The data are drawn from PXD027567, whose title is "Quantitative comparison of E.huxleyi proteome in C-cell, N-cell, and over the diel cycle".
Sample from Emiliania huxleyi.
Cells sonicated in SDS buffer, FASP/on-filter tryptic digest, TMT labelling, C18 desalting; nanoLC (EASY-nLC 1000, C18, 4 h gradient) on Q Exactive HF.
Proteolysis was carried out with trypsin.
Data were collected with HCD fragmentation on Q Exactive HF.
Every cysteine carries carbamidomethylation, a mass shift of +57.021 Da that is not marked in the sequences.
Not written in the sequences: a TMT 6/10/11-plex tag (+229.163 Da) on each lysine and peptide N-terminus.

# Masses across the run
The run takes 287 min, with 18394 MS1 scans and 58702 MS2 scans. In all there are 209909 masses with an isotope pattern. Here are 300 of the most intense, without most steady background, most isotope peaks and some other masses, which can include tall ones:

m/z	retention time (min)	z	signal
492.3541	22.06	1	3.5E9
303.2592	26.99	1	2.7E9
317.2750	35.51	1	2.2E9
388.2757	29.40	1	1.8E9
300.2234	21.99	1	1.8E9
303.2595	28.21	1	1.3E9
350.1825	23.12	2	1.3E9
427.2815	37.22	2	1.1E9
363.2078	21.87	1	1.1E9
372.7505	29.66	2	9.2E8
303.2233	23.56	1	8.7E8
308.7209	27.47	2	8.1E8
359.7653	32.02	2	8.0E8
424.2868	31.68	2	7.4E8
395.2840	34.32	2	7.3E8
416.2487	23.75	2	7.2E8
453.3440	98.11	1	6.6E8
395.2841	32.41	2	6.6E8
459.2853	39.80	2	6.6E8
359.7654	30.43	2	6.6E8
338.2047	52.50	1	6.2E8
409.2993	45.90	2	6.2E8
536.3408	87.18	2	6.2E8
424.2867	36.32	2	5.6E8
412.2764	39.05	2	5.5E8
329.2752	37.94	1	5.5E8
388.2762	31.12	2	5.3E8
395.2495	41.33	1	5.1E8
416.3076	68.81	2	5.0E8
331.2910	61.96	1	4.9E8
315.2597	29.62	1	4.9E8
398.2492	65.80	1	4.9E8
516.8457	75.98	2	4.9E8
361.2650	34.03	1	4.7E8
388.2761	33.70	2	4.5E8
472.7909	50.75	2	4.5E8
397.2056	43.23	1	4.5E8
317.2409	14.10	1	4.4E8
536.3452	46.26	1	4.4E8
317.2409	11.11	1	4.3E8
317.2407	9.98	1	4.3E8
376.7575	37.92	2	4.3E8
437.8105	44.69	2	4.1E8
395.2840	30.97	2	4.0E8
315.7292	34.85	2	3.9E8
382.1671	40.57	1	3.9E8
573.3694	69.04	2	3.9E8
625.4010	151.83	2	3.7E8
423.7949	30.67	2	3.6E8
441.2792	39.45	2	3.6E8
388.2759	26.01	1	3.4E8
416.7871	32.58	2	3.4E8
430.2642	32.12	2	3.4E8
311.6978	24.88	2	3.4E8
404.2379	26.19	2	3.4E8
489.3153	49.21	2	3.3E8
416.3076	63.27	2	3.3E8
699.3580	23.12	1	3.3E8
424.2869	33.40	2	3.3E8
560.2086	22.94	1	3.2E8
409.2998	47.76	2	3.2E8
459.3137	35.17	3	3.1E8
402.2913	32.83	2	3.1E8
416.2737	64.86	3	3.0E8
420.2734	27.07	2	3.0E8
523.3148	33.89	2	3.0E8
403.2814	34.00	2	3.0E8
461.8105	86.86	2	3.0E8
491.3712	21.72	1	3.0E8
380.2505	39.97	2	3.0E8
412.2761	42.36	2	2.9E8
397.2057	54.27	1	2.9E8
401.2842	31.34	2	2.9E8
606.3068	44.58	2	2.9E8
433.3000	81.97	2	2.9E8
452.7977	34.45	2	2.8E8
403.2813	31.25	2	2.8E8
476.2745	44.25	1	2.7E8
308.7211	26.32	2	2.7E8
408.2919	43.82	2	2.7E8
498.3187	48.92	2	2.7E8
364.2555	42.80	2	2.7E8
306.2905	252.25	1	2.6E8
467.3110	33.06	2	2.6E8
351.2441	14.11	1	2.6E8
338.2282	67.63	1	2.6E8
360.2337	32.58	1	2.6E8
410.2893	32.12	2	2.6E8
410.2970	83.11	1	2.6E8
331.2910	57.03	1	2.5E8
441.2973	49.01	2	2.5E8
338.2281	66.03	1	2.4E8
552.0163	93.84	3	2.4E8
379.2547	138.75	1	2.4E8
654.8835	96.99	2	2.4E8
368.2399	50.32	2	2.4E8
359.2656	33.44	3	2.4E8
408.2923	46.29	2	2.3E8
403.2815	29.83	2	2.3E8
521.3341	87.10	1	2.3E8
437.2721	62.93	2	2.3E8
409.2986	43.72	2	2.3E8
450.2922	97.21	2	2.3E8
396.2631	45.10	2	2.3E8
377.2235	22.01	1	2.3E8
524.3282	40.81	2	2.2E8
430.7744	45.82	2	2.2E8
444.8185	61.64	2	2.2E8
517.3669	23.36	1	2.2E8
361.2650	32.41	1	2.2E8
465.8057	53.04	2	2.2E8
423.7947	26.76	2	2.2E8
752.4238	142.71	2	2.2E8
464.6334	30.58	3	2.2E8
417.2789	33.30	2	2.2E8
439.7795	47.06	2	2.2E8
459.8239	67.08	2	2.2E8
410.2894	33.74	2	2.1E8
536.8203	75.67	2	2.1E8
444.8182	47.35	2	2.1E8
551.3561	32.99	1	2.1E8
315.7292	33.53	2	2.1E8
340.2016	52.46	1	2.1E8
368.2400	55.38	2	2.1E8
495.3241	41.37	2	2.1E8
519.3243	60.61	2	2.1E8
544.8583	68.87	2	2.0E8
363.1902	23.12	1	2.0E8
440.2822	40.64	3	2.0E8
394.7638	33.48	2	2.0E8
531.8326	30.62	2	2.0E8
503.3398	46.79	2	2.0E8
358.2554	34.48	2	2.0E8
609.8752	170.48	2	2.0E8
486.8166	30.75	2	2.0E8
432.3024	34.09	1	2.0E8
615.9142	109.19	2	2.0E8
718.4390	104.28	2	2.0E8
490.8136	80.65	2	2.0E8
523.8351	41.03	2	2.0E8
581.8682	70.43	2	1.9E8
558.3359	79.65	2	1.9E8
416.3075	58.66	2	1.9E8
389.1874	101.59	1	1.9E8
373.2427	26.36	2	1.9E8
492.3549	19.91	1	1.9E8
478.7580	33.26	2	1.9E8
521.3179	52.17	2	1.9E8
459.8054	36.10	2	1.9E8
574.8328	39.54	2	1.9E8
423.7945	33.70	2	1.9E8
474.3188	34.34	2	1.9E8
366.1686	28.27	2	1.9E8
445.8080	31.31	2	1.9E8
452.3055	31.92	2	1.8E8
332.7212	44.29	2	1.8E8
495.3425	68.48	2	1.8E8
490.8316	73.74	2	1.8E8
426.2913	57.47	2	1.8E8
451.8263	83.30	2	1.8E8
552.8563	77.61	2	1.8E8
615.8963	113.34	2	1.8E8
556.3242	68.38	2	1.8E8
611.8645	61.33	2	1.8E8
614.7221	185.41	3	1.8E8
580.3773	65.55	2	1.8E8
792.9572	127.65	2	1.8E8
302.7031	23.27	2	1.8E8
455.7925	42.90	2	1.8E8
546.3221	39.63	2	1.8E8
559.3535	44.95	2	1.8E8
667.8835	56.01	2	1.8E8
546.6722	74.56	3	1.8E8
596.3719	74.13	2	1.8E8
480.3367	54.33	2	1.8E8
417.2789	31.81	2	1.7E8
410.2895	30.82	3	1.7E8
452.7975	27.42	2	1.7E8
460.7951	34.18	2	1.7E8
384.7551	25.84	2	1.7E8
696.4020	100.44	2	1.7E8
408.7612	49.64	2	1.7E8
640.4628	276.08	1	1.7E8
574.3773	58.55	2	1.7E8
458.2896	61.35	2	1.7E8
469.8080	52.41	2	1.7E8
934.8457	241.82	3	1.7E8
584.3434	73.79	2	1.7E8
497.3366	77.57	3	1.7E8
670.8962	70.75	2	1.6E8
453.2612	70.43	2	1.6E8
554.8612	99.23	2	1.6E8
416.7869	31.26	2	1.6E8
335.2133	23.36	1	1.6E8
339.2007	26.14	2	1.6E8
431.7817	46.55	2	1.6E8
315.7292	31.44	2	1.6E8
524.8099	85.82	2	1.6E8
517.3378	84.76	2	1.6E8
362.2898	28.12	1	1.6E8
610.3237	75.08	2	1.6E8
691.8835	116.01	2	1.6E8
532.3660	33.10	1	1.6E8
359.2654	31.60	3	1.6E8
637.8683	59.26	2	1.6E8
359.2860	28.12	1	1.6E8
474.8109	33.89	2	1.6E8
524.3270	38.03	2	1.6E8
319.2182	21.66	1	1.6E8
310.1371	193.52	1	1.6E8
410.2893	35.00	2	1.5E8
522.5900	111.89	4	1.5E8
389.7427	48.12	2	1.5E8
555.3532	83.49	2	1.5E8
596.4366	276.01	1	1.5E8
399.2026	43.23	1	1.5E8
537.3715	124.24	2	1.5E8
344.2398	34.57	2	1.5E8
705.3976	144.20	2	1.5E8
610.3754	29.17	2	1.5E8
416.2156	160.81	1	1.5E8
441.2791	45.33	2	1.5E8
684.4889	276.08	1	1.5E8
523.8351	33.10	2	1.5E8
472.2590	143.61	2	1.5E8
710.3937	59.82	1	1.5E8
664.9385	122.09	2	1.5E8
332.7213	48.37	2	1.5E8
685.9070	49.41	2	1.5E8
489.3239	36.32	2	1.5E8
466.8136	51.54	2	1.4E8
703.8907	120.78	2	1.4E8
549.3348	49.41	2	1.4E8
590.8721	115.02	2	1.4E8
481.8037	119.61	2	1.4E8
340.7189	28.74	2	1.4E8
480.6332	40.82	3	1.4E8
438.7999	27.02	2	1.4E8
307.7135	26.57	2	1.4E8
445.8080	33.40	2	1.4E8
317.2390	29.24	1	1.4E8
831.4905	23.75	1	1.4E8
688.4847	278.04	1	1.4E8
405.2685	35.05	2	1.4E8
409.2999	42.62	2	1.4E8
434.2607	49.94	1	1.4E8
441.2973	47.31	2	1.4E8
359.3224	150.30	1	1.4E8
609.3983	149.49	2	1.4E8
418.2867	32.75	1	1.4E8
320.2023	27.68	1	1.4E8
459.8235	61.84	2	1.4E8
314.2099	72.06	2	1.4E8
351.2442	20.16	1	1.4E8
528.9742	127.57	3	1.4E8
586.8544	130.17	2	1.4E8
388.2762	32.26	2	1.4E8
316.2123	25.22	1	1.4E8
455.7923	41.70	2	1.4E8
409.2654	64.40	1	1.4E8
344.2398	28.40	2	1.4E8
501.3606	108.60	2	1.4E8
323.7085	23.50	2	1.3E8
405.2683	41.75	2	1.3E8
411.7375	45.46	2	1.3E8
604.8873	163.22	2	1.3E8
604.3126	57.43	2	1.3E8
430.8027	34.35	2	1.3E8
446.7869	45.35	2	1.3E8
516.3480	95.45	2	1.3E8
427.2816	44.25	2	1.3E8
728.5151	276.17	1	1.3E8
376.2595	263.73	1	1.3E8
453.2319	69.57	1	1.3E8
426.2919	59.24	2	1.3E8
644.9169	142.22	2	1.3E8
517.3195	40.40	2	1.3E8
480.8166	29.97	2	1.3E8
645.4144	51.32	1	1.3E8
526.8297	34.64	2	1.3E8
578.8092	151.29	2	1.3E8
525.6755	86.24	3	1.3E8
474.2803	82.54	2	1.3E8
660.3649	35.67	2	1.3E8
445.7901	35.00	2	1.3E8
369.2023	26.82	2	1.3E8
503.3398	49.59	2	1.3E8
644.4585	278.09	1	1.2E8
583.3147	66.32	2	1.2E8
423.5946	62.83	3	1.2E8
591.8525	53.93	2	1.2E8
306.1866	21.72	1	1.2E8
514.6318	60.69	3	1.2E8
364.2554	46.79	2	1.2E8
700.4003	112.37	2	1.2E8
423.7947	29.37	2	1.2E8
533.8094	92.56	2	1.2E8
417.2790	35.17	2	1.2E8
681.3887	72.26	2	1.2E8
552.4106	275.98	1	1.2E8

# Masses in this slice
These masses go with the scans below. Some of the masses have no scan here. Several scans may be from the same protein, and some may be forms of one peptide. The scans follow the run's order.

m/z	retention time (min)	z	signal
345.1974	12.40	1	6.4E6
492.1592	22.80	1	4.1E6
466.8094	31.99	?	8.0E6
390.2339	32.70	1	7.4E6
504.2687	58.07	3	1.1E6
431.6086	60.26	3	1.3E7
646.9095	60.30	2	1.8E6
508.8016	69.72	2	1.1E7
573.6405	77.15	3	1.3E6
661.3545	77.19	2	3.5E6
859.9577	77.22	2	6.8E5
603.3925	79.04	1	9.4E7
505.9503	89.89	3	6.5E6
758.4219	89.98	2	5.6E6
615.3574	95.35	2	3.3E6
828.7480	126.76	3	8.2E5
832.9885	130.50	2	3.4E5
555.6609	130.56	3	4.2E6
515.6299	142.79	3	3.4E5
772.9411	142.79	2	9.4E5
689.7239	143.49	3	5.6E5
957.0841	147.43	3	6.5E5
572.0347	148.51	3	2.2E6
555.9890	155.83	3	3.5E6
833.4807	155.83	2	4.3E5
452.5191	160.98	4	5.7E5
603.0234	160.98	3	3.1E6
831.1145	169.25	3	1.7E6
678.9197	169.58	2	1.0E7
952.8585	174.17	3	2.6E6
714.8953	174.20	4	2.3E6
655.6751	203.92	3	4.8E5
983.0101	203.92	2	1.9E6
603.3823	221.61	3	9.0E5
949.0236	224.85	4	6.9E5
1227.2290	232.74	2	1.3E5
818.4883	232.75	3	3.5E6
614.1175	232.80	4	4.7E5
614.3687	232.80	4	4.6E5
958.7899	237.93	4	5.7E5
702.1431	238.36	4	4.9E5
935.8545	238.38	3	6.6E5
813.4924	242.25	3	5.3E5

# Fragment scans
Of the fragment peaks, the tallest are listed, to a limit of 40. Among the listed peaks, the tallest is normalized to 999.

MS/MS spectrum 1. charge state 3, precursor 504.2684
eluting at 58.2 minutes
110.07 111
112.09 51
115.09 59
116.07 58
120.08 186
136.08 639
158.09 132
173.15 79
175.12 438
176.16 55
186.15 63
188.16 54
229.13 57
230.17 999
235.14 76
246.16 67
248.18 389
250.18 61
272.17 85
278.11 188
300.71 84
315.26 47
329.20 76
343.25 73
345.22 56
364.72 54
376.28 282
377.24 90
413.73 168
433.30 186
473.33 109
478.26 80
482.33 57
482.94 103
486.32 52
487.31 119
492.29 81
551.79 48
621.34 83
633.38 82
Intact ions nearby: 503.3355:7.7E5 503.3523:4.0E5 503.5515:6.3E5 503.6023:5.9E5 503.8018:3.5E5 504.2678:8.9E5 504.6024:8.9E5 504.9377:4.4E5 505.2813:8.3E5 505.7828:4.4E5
Best candidate: LREM(ox)DEFVAR
Match probability: 0.99
Could also be: n/a
Source protein: SAP domain-containing protein (EMIHUDRAFT_439754, R1FM89)
Peak identities: 230.17 -> intact tag; 175.12 -> y1; 120.08 -> immonium F; 158.09 -> y1-17; 482.94 -> precursor-64^3+; 621.34 -> y5; 492.29 -> y4; 343.25 -> b1; 246.16 -> y2; 250.18 -> b2^2+; 229.13 -> y2-17; 482.33 -> b2-17; 345.22 -> y3; 112.09 -> immonium R-17; 315.26 -> a1

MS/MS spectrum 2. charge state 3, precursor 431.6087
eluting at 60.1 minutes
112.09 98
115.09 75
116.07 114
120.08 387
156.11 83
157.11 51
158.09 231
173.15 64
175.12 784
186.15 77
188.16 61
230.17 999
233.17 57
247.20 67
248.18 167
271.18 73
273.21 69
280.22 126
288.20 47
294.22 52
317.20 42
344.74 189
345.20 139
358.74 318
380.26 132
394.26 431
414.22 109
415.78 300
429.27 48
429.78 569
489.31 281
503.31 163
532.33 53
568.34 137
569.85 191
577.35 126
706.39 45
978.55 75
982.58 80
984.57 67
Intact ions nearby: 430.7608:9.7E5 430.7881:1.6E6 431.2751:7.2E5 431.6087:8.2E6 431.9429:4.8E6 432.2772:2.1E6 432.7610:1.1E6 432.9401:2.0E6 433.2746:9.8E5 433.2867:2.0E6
Best candidate: KEAAFLR
Match probability: 0.99
Could also be: n/a
Source protein: Small ribosomal subunit protein uS2c (rps2, Q4G3A3)
Peak identities: 230.17 -> intact tag; 175.12 -> y1; 429.78 -> b4^2+; 394.26 -> b3^2+; 120.08 -> immonium F; 358.74 -> b2^2+; 158.09 -> y1-17; 503.31 -> b5^2+; 577.35 -> y5; 112.09 -> immonium R-17; 271.18 -> y2-17; 294.22 -> b1^2+; 157.11 -> y1-18; 288.20 -> y2; 706.39 -> y6

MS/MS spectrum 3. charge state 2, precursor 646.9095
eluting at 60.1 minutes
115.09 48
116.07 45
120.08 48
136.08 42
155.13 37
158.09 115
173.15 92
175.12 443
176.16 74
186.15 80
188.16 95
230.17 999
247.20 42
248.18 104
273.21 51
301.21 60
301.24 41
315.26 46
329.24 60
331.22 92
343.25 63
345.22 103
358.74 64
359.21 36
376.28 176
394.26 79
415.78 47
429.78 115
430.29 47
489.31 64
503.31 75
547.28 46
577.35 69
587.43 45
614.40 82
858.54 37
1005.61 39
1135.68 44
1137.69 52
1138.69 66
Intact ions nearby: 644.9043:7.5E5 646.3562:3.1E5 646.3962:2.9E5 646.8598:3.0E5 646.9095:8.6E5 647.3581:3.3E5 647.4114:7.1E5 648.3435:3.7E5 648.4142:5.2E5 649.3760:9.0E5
The same neutral mass as scan 2, at another charge and at about the same time. Recurring here: that scan's b4^2+, b5^2+, y1 and y5.
Best candidate: KEAAFLR
Match probability: 0.95
Could also be: n/a
Source protein: Small ribosomal subunit protein uS2c (rps2, Q4G3A3)
Peak identities: 230.17 -> intact tag; 175.12 -> y1; 429.78 -> b4^2+; 158.09 -> y1-17; 503.31 -> b5^2+; 577.35 -> y5; 120.08 -> immonium F; 587.43 -> b1; 1005.61 -> b5; 858.54 -> b4

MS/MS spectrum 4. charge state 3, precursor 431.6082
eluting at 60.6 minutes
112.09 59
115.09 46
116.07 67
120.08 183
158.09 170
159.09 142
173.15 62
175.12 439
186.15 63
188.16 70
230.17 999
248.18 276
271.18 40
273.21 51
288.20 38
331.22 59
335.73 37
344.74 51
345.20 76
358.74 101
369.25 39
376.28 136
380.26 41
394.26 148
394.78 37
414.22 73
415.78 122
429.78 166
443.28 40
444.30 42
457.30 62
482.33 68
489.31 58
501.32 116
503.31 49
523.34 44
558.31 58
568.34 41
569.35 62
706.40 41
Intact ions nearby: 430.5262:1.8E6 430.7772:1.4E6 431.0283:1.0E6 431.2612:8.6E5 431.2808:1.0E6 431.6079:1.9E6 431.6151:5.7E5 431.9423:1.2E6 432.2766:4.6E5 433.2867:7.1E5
The same precursor as scan 2. Recurring here: scan 2's b2^2+, b3^2+, b4^2+, b5^2+, y1 and y2.
Best candidate: KEAAFLR
Match probability: 0.99
Could also be: n/a
Source protein: Small ribosomal subunit protein uS2c (rps2, Q4G3A3)
Peak identities: 230.17 -> intact tag; 175.12 -> y1; 120.08 -> immonium F; 158.09 -> y1-17; 429.78 -> b4^2+; 394.26 -> b3^2+; 358.74 -> b2^2+; 112.09 -> immonium R-17; 503.31 -> b5^2+; 271.18 -> y2-17; 288.20 -> y2

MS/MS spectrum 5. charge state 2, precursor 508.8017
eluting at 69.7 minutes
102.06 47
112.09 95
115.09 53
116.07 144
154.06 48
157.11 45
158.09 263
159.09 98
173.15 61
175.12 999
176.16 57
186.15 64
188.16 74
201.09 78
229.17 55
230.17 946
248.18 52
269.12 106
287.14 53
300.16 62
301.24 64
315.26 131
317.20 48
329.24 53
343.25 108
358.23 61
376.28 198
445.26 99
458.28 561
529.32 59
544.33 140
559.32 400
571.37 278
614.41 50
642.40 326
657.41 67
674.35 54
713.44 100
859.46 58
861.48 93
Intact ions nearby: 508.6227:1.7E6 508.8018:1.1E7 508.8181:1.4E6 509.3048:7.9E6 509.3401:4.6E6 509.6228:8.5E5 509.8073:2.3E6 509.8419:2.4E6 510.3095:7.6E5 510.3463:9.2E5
Best candidate: IDLAAER
Match probability: 0.85
Could also be: LDLAAER (0.05)
Source protein: SAP domain-containing protein (EMIHUDRAFT_439754, R1FM89)
Peak identities (best match): 175.12 -> y1; 230.17 -> intact tag; 458.28 -> b2; 559.32 -> y5; 642.40 -> b4; 571.37 -> b3; 158.09 -> y1-17; 315.26 -> a1; 343.25 -> b1; 713.44 -> b5; 112.09 -> immonium R-17; 201.09 -> int. AE; 300.16 -> int. DLA; 674.35 -> y6; 287.14 -> y2-17; 614.41 -> a4; 102.06 -> immonium E; 157.11 -> y1-18

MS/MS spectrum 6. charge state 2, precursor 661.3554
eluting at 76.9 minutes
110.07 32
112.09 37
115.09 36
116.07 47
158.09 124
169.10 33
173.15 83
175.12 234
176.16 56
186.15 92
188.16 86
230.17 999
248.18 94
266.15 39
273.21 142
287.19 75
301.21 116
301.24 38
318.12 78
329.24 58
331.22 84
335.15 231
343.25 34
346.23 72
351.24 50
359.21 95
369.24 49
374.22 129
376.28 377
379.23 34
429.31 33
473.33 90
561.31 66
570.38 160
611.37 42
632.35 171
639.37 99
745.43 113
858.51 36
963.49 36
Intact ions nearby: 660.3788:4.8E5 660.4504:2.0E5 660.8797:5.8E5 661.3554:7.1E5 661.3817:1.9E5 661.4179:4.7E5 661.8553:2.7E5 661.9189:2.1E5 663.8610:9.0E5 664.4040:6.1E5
Best candidate: ETTALLECR
Match probability: 0.99
Could also be: n/a
Source protein: Small ribosomal subunit protein uS2c (rps2, Q4G3A3)
Peak identities: 230.17 -> intact tag; 175.12 -> y1; 335.15 -> y2; 632.35 -> b4; 158.09 -> y1-17; 745.43 -> b5; 359.21 -> b1; 331.22 -> a1; 318.12 -> y2-17; 561.31 -> b3; 112.09 -> immonium R-17; 858.51 -> b6; 963.49 -> y8

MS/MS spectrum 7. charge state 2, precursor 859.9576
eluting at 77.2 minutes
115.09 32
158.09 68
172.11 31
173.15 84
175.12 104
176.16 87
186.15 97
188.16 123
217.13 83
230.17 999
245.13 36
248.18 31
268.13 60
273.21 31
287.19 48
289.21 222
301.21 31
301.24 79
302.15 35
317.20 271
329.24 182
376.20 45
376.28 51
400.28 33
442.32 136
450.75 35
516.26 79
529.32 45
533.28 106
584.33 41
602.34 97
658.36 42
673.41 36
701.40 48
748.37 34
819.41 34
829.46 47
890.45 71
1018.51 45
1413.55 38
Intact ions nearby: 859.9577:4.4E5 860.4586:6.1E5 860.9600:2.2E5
Best candidate: SPTSVQAASQPFGGR
Match probability: 0.99
Could also be: n/a
Source protein: Uncharacterized protein (EMIHUDRAFT_355611, R1EDC0)
Peak identities: 230.17 -> intact tag; 317.20 -> b1; 289.21 -> a1; 533.28 -> y5; 175.12 -> y1; 602.34 -> b4; 516.26 -> y5-17; 890.45 -> y9; 158.09 -> y1-17; 701.40 -> b5; 829.46 -> b6; 1018.51 -> y10; 584.33 -> b4-18; 673.41 -> a5; 302.15 -> int. PFG; 748.37 -> y7; 819.41 -> y8

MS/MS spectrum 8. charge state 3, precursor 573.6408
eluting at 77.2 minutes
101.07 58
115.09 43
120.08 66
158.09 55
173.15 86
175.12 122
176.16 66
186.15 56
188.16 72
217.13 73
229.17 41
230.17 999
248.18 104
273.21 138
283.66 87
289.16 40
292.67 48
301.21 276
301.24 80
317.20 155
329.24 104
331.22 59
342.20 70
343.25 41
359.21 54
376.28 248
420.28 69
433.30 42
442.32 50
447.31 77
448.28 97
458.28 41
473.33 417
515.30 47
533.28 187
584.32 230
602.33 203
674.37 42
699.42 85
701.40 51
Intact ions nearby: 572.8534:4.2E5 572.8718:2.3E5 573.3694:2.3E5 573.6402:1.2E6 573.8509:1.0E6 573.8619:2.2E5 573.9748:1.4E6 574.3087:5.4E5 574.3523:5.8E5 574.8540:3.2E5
Same neutral mass as scan 7, at another charge and at about the same time. Recurring here: scan 7's b1, b4, b5, y1 and y5.
Best candidate: SPTSVQAASQPFGGR
Match probability: 0.99
Could also be: n/a
Source protein: Uncharacterized protein (EMIHUDRAFT_355611, R1EDC0)
Peak identities: 230.17 -> intact tag; 584.32 -> b4-18; 602.33 -> b4; 533.28 -> y5; 317.20 -> b1; 175.12 -> y1; 120.08 -> immonium F; 101.07 -> immonium Q; 158.09 -> y1-17; 701.40 -> b5; 515.30 -> b3; 289.16 -> y3

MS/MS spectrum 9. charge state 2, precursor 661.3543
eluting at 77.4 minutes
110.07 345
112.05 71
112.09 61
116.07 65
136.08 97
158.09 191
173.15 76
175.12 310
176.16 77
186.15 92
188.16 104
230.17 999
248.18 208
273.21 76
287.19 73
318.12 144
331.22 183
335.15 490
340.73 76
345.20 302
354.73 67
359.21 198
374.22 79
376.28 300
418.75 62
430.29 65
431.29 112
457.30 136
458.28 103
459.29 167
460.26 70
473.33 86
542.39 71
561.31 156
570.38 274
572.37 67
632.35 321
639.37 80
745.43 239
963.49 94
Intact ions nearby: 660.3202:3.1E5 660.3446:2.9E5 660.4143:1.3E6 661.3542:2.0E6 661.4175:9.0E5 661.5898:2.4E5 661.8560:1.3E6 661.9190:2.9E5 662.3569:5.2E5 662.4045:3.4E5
The same precursor as scan 6. The peaks in common include scan 6's b1, b3, b4, b5, y1, y2 and y8.
Best candidate: ETTALLECR
Match probability: 0.99
Could also be: n/a
Source protein: Small ribosomal subunit protein uS2c (rps2, Q4G3A3)
Peak identities: 230.17 -> intact tag; 335.15 -> y2; 632.35 -> b4; 175.12 -> y1; 745.43 -> b5; 359.21 -> b1; 158.09 -> y1-17; 331.22 -> a1; 561.31 -> b3; 318.12 -> y2-17; 963.49 -> y8; 460.26 -> b2; 112.09 -> immonium R-17

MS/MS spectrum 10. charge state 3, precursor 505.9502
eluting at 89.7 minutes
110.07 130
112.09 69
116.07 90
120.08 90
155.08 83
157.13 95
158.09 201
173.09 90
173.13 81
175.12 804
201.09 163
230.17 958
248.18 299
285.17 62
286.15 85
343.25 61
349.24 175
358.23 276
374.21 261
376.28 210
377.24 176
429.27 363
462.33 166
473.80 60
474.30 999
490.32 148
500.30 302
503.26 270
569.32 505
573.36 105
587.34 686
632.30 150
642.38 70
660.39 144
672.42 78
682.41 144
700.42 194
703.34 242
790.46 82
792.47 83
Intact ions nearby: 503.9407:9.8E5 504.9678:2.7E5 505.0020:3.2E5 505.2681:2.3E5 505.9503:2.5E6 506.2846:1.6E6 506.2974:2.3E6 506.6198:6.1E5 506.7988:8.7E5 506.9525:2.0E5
Best candidate: QAASIIAEEAQR
Match probability: 0.99
Could also be: n/a
Source protein: Small ribosomal subunit protein uS2c (rps2, Q4G3A3)
Peak identities: 230.17 -> intact tag; 175.12 -> y1; 587.34 -> b4; 569.32 -> b4-18; 429.27 -> b2; 500.30 -> b3; 358.23 -> b1; 503.26 -> y4; 374.21 -> y3; 703.34 -> y6; 158.09 -> y1-17; 700.42 -> b5; 201.09 -> int. AE; 632.30 -> y5; 682.41 -> b5-18; 173.09 -> int. AE-28; 286.15 -> y2-17; 672.42 -> a5; 112.09 -> immonium R-17; 285.17 -> y2-18

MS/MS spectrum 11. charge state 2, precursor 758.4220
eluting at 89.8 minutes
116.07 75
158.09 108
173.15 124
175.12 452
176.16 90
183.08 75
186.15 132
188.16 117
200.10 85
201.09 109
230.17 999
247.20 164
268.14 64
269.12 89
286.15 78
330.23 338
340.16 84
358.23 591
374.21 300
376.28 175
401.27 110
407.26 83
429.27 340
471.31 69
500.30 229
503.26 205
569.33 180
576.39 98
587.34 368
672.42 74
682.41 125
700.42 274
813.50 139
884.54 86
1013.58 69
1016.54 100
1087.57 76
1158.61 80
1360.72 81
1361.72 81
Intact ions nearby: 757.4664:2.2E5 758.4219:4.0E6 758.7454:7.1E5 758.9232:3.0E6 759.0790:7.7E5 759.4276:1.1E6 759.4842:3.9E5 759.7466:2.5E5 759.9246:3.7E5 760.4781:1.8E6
The same neutral mass as scan 10, at another charge and at about the same time. Shared peaks include scan 10's b1, b2, b3, b4, b5, y1, y3 and y4.
Best candidate: QAASIIAEEAQR
Match probability: 0.99
Could also be: n/a
Source protein: Small ribosomal subunit protein uS2c (rps2, Q4G3A3)
Peak identities: 230.17 -> intact tag; 358.23 -> b1; 175.12 -> y1; 587.34 -> b4; 429.27 -> b2; 330.23 -> a1; 374.21 -> y3; 700.42 -> b5; 500.30 -> b3; 503.26 -> y4; 569.33 -> b4-18; 813.50 -> b6; 682.41 -> b5-18; 401.27 -> a2; 201.09 -> int. AE; 158.09 -> y1-17; 1016.54 -> y9; 884.54 -> b7; 200.10 -> int. AQ; 1158.61 -> y11; 286.15 -> y2-17; 1087.57 -> y10; 183.08 -> int. AE-18; 672.42 -> a5; 1013.58 -> b8

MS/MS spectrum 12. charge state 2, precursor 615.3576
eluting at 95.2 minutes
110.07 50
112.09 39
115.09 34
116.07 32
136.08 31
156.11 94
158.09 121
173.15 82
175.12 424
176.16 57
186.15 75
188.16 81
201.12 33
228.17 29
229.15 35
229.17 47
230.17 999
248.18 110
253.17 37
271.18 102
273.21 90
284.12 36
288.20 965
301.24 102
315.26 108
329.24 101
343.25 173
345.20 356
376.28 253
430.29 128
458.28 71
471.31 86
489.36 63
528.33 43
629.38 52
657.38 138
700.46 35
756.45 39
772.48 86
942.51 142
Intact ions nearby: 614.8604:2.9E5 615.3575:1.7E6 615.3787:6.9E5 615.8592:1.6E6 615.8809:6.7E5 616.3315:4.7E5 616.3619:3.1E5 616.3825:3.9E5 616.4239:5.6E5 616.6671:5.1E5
Best candidate: LQGEVADLR
Match probability: 0.95
Could also be: n/a
Source protein: Uncharacterized protein (EMIHUDRAFT_355611, R1EDC0)
Peak identities: 230.17 -> intact tag; 288.20 -> y2; 175.12 -> y1; 343.25 -> b1; 942.51 -> b7; 657.38 -> b4; 158.09 -> y1-17; 315.26 -> a1; 271.18 -> y2-17; 471.31 -> b2; 629.38 -> a4; 528.33 -> b3; 756.45 -> b5; 112.09 -> immonium R-17

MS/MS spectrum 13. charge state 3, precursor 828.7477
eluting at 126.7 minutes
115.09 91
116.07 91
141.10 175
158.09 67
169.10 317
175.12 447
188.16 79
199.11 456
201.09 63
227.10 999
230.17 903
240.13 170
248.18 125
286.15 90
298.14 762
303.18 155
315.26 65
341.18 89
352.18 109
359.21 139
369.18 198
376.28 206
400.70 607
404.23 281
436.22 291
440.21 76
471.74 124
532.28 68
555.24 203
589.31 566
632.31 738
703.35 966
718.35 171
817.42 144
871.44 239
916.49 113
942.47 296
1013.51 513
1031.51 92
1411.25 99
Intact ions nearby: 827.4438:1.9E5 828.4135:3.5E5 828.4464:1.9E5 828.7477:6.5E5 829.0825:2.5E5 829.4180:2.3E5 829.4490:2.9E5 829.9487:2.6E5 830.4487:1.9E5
Best candidate: ETGDAPAAAPEAAADVVEGQTQR with an M+1 precursor
Match probability: 0.99
Could also be: n/a
Source protein: Uncharacterized protein (EHUX00137_LOCUS17270, A0A7S3SC83)
Peak identities: 227.10 -> int. PE; 703.35 -> b5; 230.17 -> intact tag; 298.14 -> int. APE; 632.31 -> b4; 400.70 -> y7-17^2+; 589.31 -> y5; 1013.51 -> b9; 199.11 -> int. PE-28; 175.12 -> y1; 169.10 -> int. AP; 942.47 -> b8; 404.23 -> y3; 871.44 -> b7; 555.24 -> int. PEAAAD; 369.18 -> int. AAPE; 141.10 -> int. AP-28; 718.35 -> y6; 240.13 -> int. APA; 303.18 -> y2; 817.42 -> y7; 359.21 -> b1; 916.49 -> y8; 1031.51 -> y9; 286.15 -> y2-17; 440.21 -> int. PEAAA; 532.28 -> y4; 158.09 -> y1-17; 201.09 -> int. EA

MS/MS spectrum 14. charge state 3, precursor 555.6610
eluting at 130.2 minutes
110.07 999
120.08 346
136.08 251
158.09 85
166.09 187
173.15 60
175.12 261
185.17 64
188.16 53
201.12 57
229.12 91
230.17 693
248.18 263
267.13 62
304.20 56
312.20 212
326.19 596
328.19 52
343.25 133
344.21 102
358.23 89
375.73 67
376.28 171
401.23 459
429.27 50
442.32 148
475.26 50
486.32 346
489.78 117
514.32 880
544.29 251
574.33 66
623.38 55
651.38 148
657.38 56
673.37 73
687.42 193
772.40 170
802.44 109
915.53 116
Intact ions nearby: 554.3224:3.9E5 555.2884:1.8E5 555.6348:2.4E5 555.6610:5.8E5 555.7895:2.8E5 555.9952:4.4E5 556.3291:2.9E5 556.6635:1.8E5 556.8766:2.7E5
Best candidate: NGIHVIDLVQTAR
Match probability: 0.99
Could also be: n/a
Source protein: Small ribosomal subunit protein uS2c (rps2, Q4G3A3)
Peak identities: 110.07 -> immonium H; 514.32 -> b3; 230.17 -> intact tag; 326.19 -> b4^2+; 401.23 -> b2; 486.32 -> a3; 175.12 -> y1; 687.42 -> y6; 651.38 -> b4; 489.78 -> b7^2+; 915.53 -> y8; 802.44 -> y7; 344.21 -> b1; 229.12 -> int. ID; 158.09 -> y1-17; 375.73 -> b5^2+; 574.33 -> y5; 201.12 -> int. ID-28; 623.38 -> a4; 328.19 -> int. VID; 475.26 -> y4

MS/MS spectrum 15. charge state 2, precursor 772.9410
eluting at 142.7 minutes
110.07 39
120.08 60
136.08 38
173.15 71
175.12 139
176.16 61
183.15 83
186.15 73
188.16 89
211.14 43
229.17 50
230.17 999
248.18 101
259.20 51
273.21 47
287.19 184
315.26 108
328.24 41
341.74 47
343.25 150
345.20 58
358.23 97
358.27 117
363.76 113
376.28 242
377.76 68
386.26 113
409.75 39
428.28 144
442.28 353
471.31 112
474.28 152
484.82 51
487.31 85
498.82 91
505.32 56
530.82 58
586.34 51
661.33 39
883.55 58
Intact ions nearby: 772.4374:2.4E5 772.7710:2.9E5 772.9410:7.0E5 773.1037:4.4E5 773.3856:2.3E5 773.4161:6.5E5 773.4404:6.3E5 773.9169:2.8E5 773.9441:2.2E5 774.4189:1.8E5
Best candidate: GVTTTGFFEK
Match probability: 0.99
Could also be: n/a
Source protein: Uncharacterized protein (EHUX00137_LOCUS17270, A0A7S3SC83)
Peak identities: 230.17 -> intact tag; 376.28 -> y1; 287.19 -> b1; 358.27 -> a2; 386.26 -> b2; 487.31 -> b3; 120.08 -> immonium F; 505.32 -> y2; 259.20 -> a1

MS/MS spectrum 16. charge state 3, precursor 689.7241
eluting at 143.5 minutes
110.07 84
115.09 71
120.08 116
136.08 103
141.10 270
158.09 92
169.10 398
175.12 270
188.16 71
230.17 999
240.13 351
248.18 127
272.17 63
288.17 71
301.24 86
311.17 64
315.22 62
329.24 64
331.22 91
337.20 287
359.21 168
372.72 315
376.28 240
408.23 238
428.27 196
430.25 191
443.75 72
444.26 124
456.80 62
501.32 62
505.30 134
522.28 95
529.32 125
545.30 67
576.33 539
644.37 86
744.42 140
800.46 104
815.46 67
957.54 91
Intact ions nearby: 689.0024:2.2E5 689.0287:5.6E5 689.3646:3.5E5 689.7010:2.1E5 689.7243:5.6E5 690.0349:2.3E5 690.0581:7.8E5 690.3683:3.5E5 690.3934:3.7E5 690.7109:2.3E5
Best candidate: GFAAPAAAAPAAAGVVTPTAR
Match probability: 0.99
Could also be: n/a
Source protein: Uncharacterized protein (EMIHUDRAFT_355611, R1EDC0)
Peak identities: 230.17 -> intact tag; 576.33 -> b4; 240.13 -> int. AAP; 175.12 -> y1; 744.42 -> b6; 505.30 -> b3; 444.26 -> y4; 120.08 -> immonium F; 800.46 -> y8; 158.09 -> y1-17; 957.54 -> b9; 644.37 -> y6; 815.46 -> b7; 545.30 -> y5; 311.17 -> int. AAPA

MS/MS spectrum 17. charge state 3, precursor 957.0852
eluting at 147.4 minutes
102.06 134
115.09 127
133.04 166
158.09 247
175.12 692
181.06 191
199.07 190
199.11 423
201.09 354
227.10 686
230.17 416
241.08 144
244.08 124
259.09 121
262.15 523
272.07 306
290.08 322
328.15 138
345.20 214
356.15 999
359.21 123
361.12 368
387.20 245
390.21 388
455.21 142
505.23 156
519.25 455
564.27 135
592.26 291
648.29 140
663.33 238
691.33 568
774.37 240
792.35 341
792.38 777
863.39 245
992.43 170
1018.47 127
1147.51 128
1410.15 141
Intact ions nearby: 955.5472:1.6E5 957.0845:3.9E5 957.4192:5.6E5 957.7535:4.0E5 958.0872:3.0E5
Best candidate: unassigned

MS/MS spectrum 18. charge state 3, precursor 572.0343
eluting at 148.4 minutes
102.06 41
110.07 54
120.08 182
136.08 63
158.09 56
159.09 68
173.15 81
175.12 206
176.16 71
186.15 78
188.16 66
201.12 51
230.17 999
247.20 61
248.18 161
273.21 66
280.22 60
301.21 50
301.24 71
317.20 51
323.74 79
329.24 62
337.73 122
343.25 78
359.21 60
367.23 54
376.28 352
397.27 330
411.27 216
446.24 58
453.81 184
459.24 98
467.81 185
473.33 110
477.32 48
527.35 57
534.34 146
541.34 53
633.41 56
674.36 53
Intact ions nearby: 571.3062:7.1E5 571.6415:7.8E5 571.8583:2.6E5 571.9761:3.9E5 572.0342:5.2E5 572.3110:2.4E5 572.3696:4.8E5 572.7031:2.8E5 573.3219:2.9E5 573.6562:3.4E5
Best candidate: KSFLFVGTK
Match probability: 0.99
Could also be: n/a
Source protein: Small ribosomal subunit protein uS2c (rps2, Q4G3A3)
Peak identities: 230.17 -> intact tag; 376.28 -> y1; 411.27 -> b3^2+; 467.81 -> b4^2+; 120.08 -> immonium F; 534.34 -> y3; 337.73 -> b2^2+; 633.41 -> y4; 541.34 -> b5^2+; 477.32 -> y2

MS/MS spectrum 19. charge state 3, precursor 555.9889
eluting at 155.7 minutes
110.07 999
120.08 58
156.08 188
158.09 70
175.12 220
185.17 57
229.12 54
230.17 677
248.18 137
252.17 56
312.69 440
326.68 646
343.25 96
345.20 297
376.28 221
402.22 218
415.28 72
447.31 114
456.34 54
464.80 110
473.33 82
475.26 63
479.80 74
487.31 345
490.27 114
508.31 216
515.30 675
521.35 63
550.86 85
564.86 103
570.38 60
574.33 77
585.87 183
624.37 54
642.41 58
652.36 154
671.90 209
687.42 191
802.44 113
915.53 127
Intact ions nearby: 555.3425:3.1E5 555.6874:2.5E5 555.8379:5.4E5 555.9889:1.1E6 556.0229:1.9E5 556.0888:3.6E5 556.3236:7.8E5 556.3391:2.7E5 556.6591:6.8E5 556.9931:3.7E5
Against scan 14, the neutral mass is about 0.98 Da heavier. Shared peaks include that scan's y1, y4, y5, y6, y7 and y8. Shifted by that mass, divided by the ion's charge: that scan's b1 to 345.20, b2 to 402.22, b3 to 515.30, b4 to 652.36, b4^2+ to 326.68.
Best candidate: N(deam)GIHVIDLVQTAR
Match probability: 0.99
Could also be: n/a
Source protein: Small ribosomal subunit protein uS2c (rps2, Q4G3A3)
Peak identities: 110.07 -> immonium H; 230.17 -> intact tag; 515.30 -> b3; 326.68 -> b4^2+; 487.31 -> a3; 345.20 -> b1; 175.12 -> y1; 402.22 -> b2; 687.42 -> y6; 652.36 -> b4; 915.53 -> y8; 490.27 -> b7^2+; 802.44 -> y7; 574.33 -> y5; 158.09 -> y1-17; 475.26 -> y4; 229.12 -> int. ID; 624.37 -> a4

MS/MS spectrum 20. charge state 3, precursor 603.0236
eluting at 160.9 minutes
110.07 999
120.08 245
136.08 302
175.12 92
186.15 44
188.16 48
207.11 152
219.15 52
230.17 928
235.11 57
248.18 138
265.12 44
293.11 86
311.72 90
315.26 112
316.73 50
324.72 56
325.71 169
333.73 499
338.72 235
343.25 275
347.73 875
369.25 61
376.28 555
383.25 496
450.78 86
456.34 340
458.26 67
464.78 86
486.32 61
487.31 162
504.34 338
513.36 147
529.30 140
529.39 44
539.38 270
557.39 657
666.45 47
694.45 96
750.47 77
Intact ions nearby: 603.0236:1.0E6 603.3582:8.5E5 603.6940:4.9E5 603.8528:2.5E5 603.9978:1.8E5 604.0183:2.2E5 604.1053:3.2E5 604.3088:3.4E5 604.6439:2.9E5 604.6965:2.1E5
Best candidate: LLTHAYEFVQK
Match probability: 0.99
Could also be: n/a
Source protein: Small ribosomal subunit protein uS2c (rps2, Q4G3A3)
Peak identities: 110.07 -> immonium H; 230.17 -> intact tag; 347.73 -> b4^2+; 557.39 -> b3; 376.28 -> y1; 383.25 -> b5^2+; 456.34 -> b2; 504.34 -> y2; 136.08 -> immonium Y; 343.25 -> b1; 539.38 -> b3-18; 120.08 -> immonium F; 338.72 -> b4-18^2+; 487.31 -> y2-17; 207.11 -> int. AY-28; 529.30 -> b7^2+; 315.26 -> a1; 694.45 -> b4; 293.11 -> int. YE; 464.78 -> b6^2+; 750.47 -> y4; 486.32 -> y2-18; 235.11 -> int. AY; 666.45 -> a4; 265.12 -> int. YE-28; 529.39 -> a3

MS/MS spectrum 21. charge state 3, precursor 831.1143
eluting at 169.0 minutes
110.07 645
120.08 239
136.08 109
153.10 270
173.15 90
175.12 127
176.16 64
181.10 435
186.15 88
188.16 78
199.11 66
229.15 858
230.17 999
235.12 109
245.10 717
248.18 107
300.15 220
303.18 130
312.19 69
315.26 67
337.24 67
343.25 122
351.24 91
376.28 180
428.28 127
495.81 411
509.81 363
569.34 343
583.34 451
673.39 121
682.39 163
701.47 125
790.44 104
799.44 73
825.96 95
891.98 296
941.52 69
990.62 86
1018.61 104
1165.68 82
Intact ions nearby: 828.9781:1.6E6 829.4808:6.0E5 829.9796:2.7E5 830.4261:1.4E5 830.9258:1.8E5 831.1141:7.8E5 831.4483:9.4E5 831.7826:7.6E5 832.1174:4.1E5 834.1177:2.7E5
Best candidate: no reliable match

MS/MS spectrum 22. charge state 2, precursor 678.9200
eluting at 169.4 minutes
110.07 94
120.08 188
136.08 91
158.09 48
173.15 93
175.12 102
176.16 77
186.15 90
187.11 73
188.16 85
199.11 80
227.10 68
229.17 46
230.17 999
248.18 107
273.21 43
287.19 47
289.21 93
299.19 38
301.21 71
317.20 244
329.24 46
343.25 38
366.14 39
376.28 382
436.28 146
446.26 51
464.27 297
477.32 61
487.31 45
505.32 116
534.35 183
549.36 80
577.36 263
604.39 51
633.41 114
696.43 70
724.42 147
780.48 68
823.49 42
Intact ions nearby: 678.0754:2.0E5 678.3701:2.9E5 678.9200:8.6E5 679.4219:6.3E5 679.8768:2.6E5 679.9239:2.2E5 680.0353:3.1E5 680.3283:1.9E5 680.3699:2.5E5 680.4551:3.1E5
Relative to scan 18, the neutral mass is about 357.26 Da lighter. Shared peaks include scan 18's y1, y2, y3 and y4.
Best candidate: SFLFVGTK
Match probability: 0.99
Could also be: n/a
Source protein: Small ribosomal subunit protein uS2c (rps2, Q4G3A3)
Peak identities: 230.17 -> intact tag; 376.28 -> y1; 464.27 -> b2; 577.36 -> b3; 317.20 -> b1; 120.08 -> immonium F; 534.35 -> y3; 724.42 -> b4; 436.28 -> a2; 633.41 -> y4; 289.21 -> a1; 549.36 -> a3; 696.43 -> a4; 780.48 -> y5; 477.32 -> y2; 446.26 -> b2-18; 823.49 -> b5

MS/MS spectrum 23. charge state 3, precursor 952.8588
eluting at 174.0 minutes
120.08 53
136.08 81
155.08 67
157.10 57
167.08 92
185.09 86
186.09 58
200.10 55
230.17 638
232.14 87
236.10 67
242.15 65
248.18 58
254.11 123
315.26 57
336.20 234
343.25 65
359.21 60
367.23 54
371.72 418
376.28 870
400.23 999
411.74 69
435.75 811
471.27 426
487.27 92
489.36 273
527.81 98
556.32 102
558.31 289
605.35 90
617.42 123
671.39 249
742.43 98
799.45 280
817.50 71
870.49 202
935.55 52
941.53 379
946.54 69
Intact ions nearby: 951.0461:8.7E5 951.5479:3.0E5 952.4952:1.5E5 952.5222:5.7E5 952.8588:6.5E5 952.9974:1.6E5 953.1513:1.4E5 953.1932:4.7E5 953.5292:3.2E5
Best candidate: EQALAGAALGAGAPSSAGSLEAEQLK with an M+1 precursor
Match probability: 0.99
Could also be: n/a
Source protein: SAP domain-containing protein (EMIHUDRAFT_439754, R1FM89)
Peak identities: 376.28 -> y1; 230.17 -> intact tag; 941.53 -> b8; 558.31 -> b3; 799.45 -> b6; 489.36 -> y2; 671.39 -> b4; 870.49 -> b7; 617.42 -> y3; 742.43 -> b5; 487.27 -> b2; 817.50 -> y5; 946.54 -> y6; 242.15 -> int. LAG; 359.21 -> b1; 186.09 -> int. GAG; 200.10 -> int. AGA

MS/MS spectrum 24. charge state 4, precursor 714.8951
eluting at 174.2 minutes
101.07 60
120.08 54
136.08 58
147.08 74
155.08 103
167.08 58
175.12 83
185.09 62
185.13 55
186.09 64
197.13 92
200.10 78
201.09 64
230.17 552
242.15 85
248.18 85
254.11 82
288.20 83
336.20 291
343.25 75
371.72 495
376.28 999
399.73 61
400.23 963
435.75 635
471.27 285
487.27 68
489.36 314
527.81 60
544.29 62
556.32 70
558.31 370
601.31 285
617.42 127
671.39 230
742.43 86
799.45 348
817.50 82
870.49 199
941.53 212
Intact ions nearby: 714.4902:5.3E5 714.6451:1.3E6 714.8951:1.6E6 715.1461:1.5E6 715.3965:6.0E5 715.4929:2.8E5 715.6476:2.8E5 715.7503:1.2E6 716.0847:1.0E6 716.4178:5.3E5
Best candidate: EQALAGAALGAGAPSSAGSLEAEQLK with an M+1 precursor
Match probability: 0.90
Could also be: n/a
Source protein: SAP domain-containing protein (EMIHUDRAFT_439754, R1FM89)
Peak identities: 376.28 -> y1; 230.17 -> intact tag; 558.31 -> b3; 799.45 -> b6; 489.36 -> y2; 671.39 -> b4; 941.53 -> b8; 870.49 -> b7; 617.42 -> y3; 742.43 -> b5; 242.15 -> int. LAG; 817.50 -> y5; 200.10 -> int. AGA; 487.27 -> b2; 186.09 -> int. GAG; 101.07 -> immonium Q

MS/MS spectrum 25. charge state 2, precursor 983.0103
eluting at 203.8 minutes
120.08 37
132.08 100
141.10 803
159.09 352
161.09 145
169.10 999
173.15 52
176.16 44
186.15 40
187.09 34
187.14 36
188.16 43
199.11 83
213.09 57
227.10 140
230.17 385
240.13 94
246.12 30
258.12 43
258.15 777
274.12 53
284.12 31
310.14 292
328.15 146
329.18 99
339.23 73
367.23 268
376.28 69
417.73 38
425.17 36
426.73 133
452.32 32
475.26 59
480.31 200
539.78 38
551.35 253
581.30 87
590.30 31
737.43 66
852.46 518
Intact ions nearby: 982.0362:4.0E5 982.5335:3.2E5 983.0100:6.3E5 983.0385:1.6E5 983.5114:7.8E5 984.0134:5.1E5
Best candidate: HLAWDPETLSWAAPAA
Match probability: 0.99
Could also be: n/a
Source protein: SAP domain-containing protein (EMIHUDRAFT_439754, R1FM89)
Peak identities: 169.10 -> int. AP; 141.10 -> int. AP-28; 258.15 -> y3; 852.46 -> b5; 230.17 -> intact tag; 159.09 -> immonium W; 310.14 -> int. PET-18; 367.23 -> b1; 551.35 -> b3; 480.31 -> b2; 328.15 -> int. PET; 161.09 -> y2; 227.10 -> int. PE; 329.18 -> y4; 240.13 -> y3-18; 581.30 -> b8-18^2+; 199.11 -> int. PE-28; 339.23 -> a1; 737.43 -> b4; 213.09 -> int. DP; 274.12 -> int. SW; 258.12 -> int. AW; 452.32 -> a2; 590.30 -> b8^2+; 246.12 -> int. SW-28

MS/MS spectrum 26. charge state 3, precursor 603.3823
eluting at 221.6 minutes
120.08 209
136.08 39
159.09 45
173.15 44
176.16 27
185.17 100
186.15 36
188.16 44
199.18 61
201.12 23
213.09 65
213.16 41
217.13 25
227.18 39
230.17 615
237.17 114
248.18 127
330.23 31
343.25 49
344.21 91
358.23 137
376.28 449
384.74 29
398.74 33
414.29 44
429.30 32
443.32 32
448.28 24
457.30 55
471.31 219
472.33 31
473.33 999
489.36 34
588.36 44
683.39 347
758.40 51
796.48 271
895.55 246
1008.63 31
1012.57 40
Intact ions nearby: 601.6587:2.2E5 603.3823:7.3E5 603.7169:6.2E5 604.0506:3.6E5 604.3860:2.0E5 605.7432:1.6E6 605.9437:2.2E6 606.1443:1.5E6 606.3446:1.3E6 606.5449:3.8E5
Best candidate: QIPDIVILVDPK
Match probability: 0.99
Could also be: n/a
Source protein: Small ribosomal subunit protein uS2c (rps2, Q4G3A3)
Peak identities: 473.33 -> y2; 230.17 -> intact tag; 376.28 -> y1; 683.39 -> b4; 796.48 -> b5; 895.55 -> b6; 471.31 -> b2; 358.23 -> b1; 237.17 -> y2^2+; 185.17 -> int. IV-28; 344.21 -> y4^2+; 213.09 -> int. PD; 199.18 -> int. IL-28; 457.30 -> y6^2+; 588.36 -> y3; 213.16 -> int. IV; 227.18 -> int. IL; 443.32 -> a2; 330.23 -> a1; 1008.63 -> b7

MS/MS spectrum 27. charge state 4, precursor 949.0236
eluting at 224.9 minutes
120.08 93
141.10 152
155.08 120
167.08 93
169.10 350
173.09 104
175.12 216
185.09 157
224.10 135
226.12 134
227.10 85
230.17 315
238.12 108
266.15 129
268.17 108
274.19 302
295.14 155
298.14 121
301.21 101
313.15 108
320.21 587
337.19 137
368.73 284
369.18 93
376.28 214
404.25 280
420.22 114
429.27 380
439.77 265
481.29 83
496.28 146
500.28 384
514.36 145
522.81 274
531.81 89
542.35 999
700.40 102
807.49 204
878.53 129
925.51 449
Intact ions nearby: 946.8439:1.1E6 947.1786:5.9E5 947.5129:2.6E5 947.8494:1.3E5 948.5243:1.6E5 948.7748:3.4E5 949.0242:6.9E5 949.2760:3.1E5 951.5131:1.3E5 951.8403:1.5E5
Best candidate: AQLPPAATTAGQPGSAAPAEAAPAVLDLVPQSLPEVR with an M+2 precursor
Match probability: 0.90
Could also be: n/a
Source protein: SAP domain-containing protein (EMIHUDRAFT_439754, R1FM89)
Peak identities: 542.35 -> b3; 925.51 -> y8; 500.28 -> y4; 429.27 -> b2; 169.10 -> int. PA; 230.17 -> intact tag; 274.19 -> y2; 175.12 -> y1; 807.49 -> b6; 295.14 -> int. PQS-18; 141.10 -> int. PA-28; 496.28 -> int. PAVLD; 514.36 -> a3; 337.19 -> int. PPAA; 226.12 -> int. QP; 266.15 -> int. PPA; 878.53 -> b7; 298.14 -> int. PAE; 155.08 -> int. PG; 268.17 -> int. PAV; 313.15 -> int. PQS; 173.09 -> int. AT; 700.40 -> y6; 301.21 -> b1; 369.18 -> int. APAE; 227.10 -> int. PE

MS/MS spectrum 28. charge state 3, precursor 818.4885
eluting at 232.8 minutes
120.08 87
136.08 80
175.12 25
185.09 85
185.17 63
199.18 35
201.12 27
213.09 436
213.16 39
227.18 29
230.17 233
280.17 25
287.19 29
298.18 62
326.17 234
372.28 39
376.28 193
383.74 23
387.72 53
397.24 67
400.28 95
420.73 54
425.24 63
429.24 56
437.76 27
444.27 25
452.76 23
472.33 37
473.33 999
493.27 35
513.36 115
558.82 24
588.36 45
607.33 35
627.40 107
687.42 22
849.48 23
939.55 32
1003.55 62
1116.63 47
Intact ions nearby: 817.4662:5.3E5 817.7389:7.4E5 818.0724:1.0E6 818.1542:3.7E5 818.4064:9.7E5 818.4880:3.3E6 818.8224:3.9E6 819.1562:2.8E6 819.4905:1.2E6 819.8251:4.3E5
Relative to scan 26, this peptide measures about 645.32 Da heavier. Shared peaks include that scan's y1, y2 and y3. Shifted by that mass: scan 26's b1 to 1003.55 (b7 here), b2 to 1116.63 (b8 here).
Best candidate: GLINM(ox)TQIPDIVILVDPK
Match probability: 0.99
Could also be: n/a
Source protein: Small ribosomal subunit protein uS2c (rps2, Q4G3A3)
Peak identities: 473.33 -> y2; 213.09 -> int. PD; 326.17 -> int. IPD; 230.17 -> intact tag; 376.28 -> y1; 513.36 -> b3; 627.40 -> b4; 400.28 -> b2; 185.09 -> int. PD-28; 425.24 -> int. PDIV; 185.17 -> int. IV-28; 1003.55 -> b7; 1116.63 -> b8; 588.36 -> y3; 372.28 -> a2; 213.16 -> int. IV; 199.18 -> int. LI-28; 939.55 -> b7-64; 227.18 -> int. LI; 287.19 -> b1; 687.42 -> y4

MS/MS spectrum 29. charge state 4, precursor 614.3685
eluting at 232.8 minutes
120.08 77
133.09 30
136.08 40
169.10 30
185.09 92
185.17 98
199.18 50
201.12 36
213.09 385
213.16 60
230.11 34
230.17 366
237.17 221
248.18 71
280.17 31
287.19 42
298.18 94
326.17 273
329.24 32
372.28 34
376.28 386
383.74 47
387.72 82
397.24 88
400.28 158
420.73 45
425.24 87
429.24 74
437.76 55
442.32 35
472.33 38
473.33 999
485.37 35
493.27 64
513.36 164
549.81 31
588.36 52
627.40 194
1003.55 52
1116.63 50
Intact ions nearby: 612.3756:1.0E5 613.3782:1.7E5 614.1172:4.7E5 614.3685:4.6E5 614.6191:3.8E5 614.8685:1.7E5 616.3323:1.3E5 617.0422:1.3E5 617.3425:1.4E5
Best candidate: GLINM(ox)TQIPDIVILVDPK with an M+1 precursor
Match probability: 0.99
Could also be: n/a
Source protein: Small ribosomal subunit protein uS2c (rps2, Q4G3A3)
Peak identities: 473.33 -> y2; 376.28 -> y1; 213.09 -> int. PD; 230.17 -> intact tag; 326.17 -> int. IPD; 237.17 -> y2^2+; 627.40 -> b4; 513.36 -> b3; 400.28 -> b2; 185.17 -> int. IV-28; 185.09 -> int. PD-28; 425.24 -> int. PDIV; 213.16 -> int. IV; 1003.55 -> b7; 588.36 -> y3; 1116.63 -> b8; 287.19 -> b1; 485.37 -> a3; 230.11 -> int. TQ; 372.28 -> a2

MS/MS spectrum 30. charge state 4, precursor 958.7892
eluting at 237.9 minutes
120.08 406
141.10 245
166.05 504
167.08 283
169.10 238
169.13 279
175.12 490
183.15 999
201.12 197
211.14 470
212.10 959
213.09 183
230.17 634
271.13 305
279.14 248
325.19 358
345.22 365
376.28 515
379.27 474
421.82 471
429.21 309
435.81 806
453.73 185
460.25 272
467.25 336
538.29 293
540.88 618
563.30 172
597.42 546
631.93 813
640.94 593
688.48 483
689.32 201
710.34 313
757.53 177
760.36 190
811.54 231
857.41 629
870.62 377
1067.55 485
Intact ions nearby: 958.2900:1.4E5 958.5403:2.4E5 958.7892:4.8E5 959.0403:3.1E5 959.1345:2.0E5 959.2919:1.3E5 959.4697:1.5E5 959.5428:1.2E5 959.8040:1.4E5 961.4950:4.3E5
Best candidate: KLGIPIISILDTNCDPNLVDIPIPANDDAVR with an M+2 precursor
Match probability: 0.90
Could also be: n/a
Source protein: Small ribosomal subunit protein uS2c (rps2, Q4G3A3)
Peak identities: 183.15 -> int. IP-28; 212.10 -> int. PN; 631.93 -> b8-18^2+; 435.81 -> b4^2+; 230.17 -> intact tag; 857.41 -> y8; 540.88 -> b6^2+; 640.94 -> b8^2+; 597.42 -> b7^2+; 175.12 -> y1; 1067.55 -> y10; 688.48 -> b9-18^2+; 379.27 -> b3^2+; 211.14 -> int. IP; 870.62 -> b4; 345.22 -> y3; 325.19 -> int. PNL; 429.21 -> y8^2+; 460.25 -> y4; 279.14 -> y5-18^2+; 141.10 -> int. PA-28; 169.10 -> int. PA; 811.54 -> b11^2+; 689.32 -> y6; 201.12 -> int. IS; 760.36 -> y7; 213.09 -> int. DP; 757.53 -> b3

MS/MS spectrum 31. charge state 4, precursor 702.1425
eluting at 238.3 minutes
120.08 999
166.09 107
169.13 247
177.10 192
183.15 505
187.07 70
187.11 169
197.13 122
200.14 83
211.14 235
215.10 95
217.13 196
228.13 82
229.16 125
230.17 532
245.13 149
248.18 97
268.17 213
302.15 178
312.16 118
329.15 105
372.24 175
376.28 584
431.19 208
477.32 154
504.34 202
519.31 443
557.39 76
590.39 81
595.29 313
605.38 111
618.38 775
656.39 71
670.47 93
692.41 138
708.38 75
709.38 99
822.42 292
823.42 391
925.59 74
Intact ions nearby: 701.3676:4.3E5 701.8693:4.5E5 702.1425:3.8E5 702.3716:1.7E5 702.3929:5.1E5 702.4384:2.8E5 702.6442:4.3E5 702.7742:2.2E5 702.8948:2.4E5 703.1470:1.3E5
Best candidate: AAFVPFGELLDVNLPVDSSTQK
Match probability: 0.90
Could also be: n/a
Source protein: RRM domain-containing protein (EHUX00137_LOCUS12693, A0A7S3S2A6)
Peak identities: 120.08 -> immonium F; 618.38 -> b4; 376.28 -> y1; 230.17 -> intact tag; 519.31 -> b3; 431.19 -> int. PFGE; 504.34 -> y2; 302.15 -> int. PFG; 372.24 -> b2; 692.41 -> y4; 312.16 -> int. PVD; 605.38 -> y3; 329.15 -> int. DVN; 590.39 -> a4

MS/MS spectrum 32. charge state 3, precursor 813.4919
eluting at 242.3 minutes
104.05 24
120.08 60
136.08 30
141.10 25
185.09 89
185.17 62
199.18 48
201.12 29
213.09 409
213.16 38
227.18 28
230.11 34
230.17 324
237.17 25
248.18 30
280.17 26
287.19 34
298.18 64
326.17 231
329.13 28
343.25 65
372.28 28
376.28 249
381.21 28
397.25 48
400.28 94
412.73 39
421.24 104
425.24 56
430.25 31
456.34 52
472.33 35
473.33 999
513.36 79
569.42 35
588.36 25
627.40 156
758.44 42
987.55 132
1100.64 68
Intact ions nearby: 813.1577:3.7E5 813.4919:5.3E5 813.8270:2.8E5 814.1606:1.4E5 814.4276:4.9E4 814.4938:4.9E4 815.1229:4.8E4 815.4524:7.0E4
Best candidate: GLINMTQIPDIVILVDPK with an M+1 precursor
Match probability: 0.99
Could also be: n/a
Source protein: Small ribosomal subunit protein uS2c (rps2, Q4G3A3)
Peak identities: 473.33 -> y2; 213.09 -> int. PD; 230.17 -> intact tag; 376.28 -> y1; 326.17 -> int. IPD; 627.40 -> b4; 987.55 -> b7; 400.28 -> b2; 185.09 -> int. PD-28; 513.36 -> b3; 1100.64 -> b8; 185.17 -> int. IV-28; 425.24 -> int. PDIV; 199.18 -> int. LI-28; 758.44 -> b5; 213.16 -> int. IV; 287.19 -> b1; 230.11 -> int. TQ; 372.28 -> a2; 227.18 -> int. LI; 588.36 -> y3; 237.17 -> y2^2+; 104.05 -> immonium M

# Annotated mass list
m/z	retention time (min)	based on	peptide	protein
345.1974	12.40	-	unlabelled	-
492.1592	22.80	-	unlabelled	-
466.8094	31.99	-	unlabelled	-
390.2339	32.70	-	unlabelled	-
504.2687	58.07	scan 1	LREM(ox)DEFVAR	SAP domain-containing protein (R1FM89)
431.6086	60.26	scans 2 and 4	KEAAFLR	rps2
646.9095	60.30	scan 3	KEAAFLR	rps2
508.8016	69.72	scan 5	IDLAAER	SAP domain-containing protein (R1FM89)
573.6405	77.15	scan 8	SPTSVQAASQPFGGR	Uncharacterized protein (R1EDC0)
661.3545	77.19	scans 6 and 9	ETTALLECR	rps2
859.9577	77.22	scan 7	SPTSVQAASQPFGGR	Uncharacterized protein (R1EDC0)
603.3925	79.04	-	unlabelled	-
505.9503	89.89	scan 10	QAASIIAEEAQR	rps2
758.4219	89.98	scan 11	QAASIIAEEAQR	rps2
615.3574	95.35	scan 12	LQGEVADLR	Uncharacterized protein (R1EDC0)
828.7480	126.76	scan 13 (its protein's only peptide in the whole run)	ETGDAPAAAPEAAADVVEGQTQR with an M+1 precursor	Uncharacterized protein (A0A7S3SC83) (rests on one peptide)
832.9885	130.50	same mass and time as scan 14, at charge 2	NGIHVIDLVQTAR	rps2
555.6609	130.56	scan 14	NGIHVIDLVQTAR	rps2
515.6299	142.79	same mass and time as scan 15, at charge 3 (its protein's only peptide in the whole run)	GVTTTGFFEK	Uncharacterized protein (A0A7S3SC83) (rests on one peptide)
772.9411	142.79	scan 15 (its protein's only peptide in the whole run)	GVTTTGFFEK	Uncharacterized protein (A0A7S3SC83) (rests on one peptide)
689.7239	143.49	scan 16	GFAAPAAAAPAAAGVVTPTAR	Uncharacterized protein (R1EDC0)
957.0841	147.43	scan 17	unlabelled	-
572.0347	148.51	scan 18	KSFLFVGTK	rps2
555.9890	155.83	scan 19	N(deam)GIHVIDLVQTAR	rps2
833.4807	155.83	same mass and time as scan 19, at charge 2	N(deam)GIHVIDLVQTAR	rps2
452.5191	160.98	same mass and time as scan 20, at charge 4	LLTHAYEFVQK	rps2
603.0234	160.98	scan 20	LLTHAYEFVQK	rps2
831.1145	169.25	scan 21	unlabelled	-
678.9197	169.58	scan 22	SFLFVGTK	rps2
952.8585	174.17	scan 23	EQALAGAALGAGAPSSAGSLEAEQLK with an M+1 precursor	SAP domain-containing protein (R1FM89)
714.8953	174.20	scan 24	EQALAGAALGAGAPSSAGSLEAEQLK with an M+1 precursor	SAP domain-containing protein (R1FM89)
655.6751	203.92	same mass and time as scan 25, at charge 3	HLAWDPETLSWAAPAA	SAP domain-containing protein (R1FM89)
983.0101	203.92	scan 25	HLAWDPETLSWAAPAA	SAP domain-containing protein (R1FM89)
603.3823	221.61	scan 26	QIPDIVILVDPK	rps2
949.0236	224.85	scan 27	AQLPPAATTAGQPGSAAPAEAAPAVLDLVPQSLPEVR with an M+2 precursor	SAP domain-containing protein (R1FM89)
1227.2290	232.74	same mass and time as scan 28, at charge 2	GLINM(ox)TQIPDIVILVDPK	rps2
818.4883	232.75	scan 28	GLINM(ox)TQIPDIVILVDPK	rps2
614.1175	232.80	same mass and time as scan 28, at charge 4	GLINM(ox)TQIPDIVILVDPK	rps2
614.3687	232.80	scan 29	GLINM(ox)TQIPDIVILVDPK with an M+1 precursor	rps2
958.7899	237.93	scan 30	KLGIPIISILDTNCDPNLVDIPIPANDDAVR with an M+2 precursor	rps2
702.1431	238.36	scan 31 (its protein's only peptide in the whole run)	AAFVPFGELLDVNLPVDSSTQK	RRM domain-containing protein (A0A7S3S2A6) (rests on one peptide)
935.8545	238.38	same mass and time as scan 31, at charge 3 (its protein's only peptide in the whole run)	AAFVPFGELLDVNLPVDSSTQK	RRM domain-containing protein (A0A7S3S2A6) (rests on one peptide)
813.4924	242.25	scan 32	GLINMTQIPDIVILVDPK with an M+1 precursor	rps2

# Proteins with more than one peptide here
- Scans 1, 5, 23, 24, 25 and 27: 5 peptides of SAP domain-containing protein (EMIHUDRAFT_439754, R1FM89). These scans cover residues 21-63, 100-136 and 177-192 of its 192 residues.
- Scans 2, 3, 4, 6, 9, 10, 11, 14, 18, 19, 20, 22, 26, 28, 29, 30 and 32: 10 peptides of Small ribosomal subunit protein uS2c (rps2, Q4G3A3). These scans cover residues 36-59, 65-73, 75-86, 132-138, 150-167 and 169-208 of its 229 residues.
- Scans 7, 8, 12 and 16: 3 peptides of Uncharacterized protein (EMIHUDRAFT_355611, R1EDC0). These scans cover residues 192-227 and 368-376 of its 379 residues.
- Scans 13 and 15: 2 peptides of Uncharacterized protein (EHUX00137_LOCUS17270, A0A7S3SC83). These scans cover residues 150-159 and 171-193 of its 222 residues.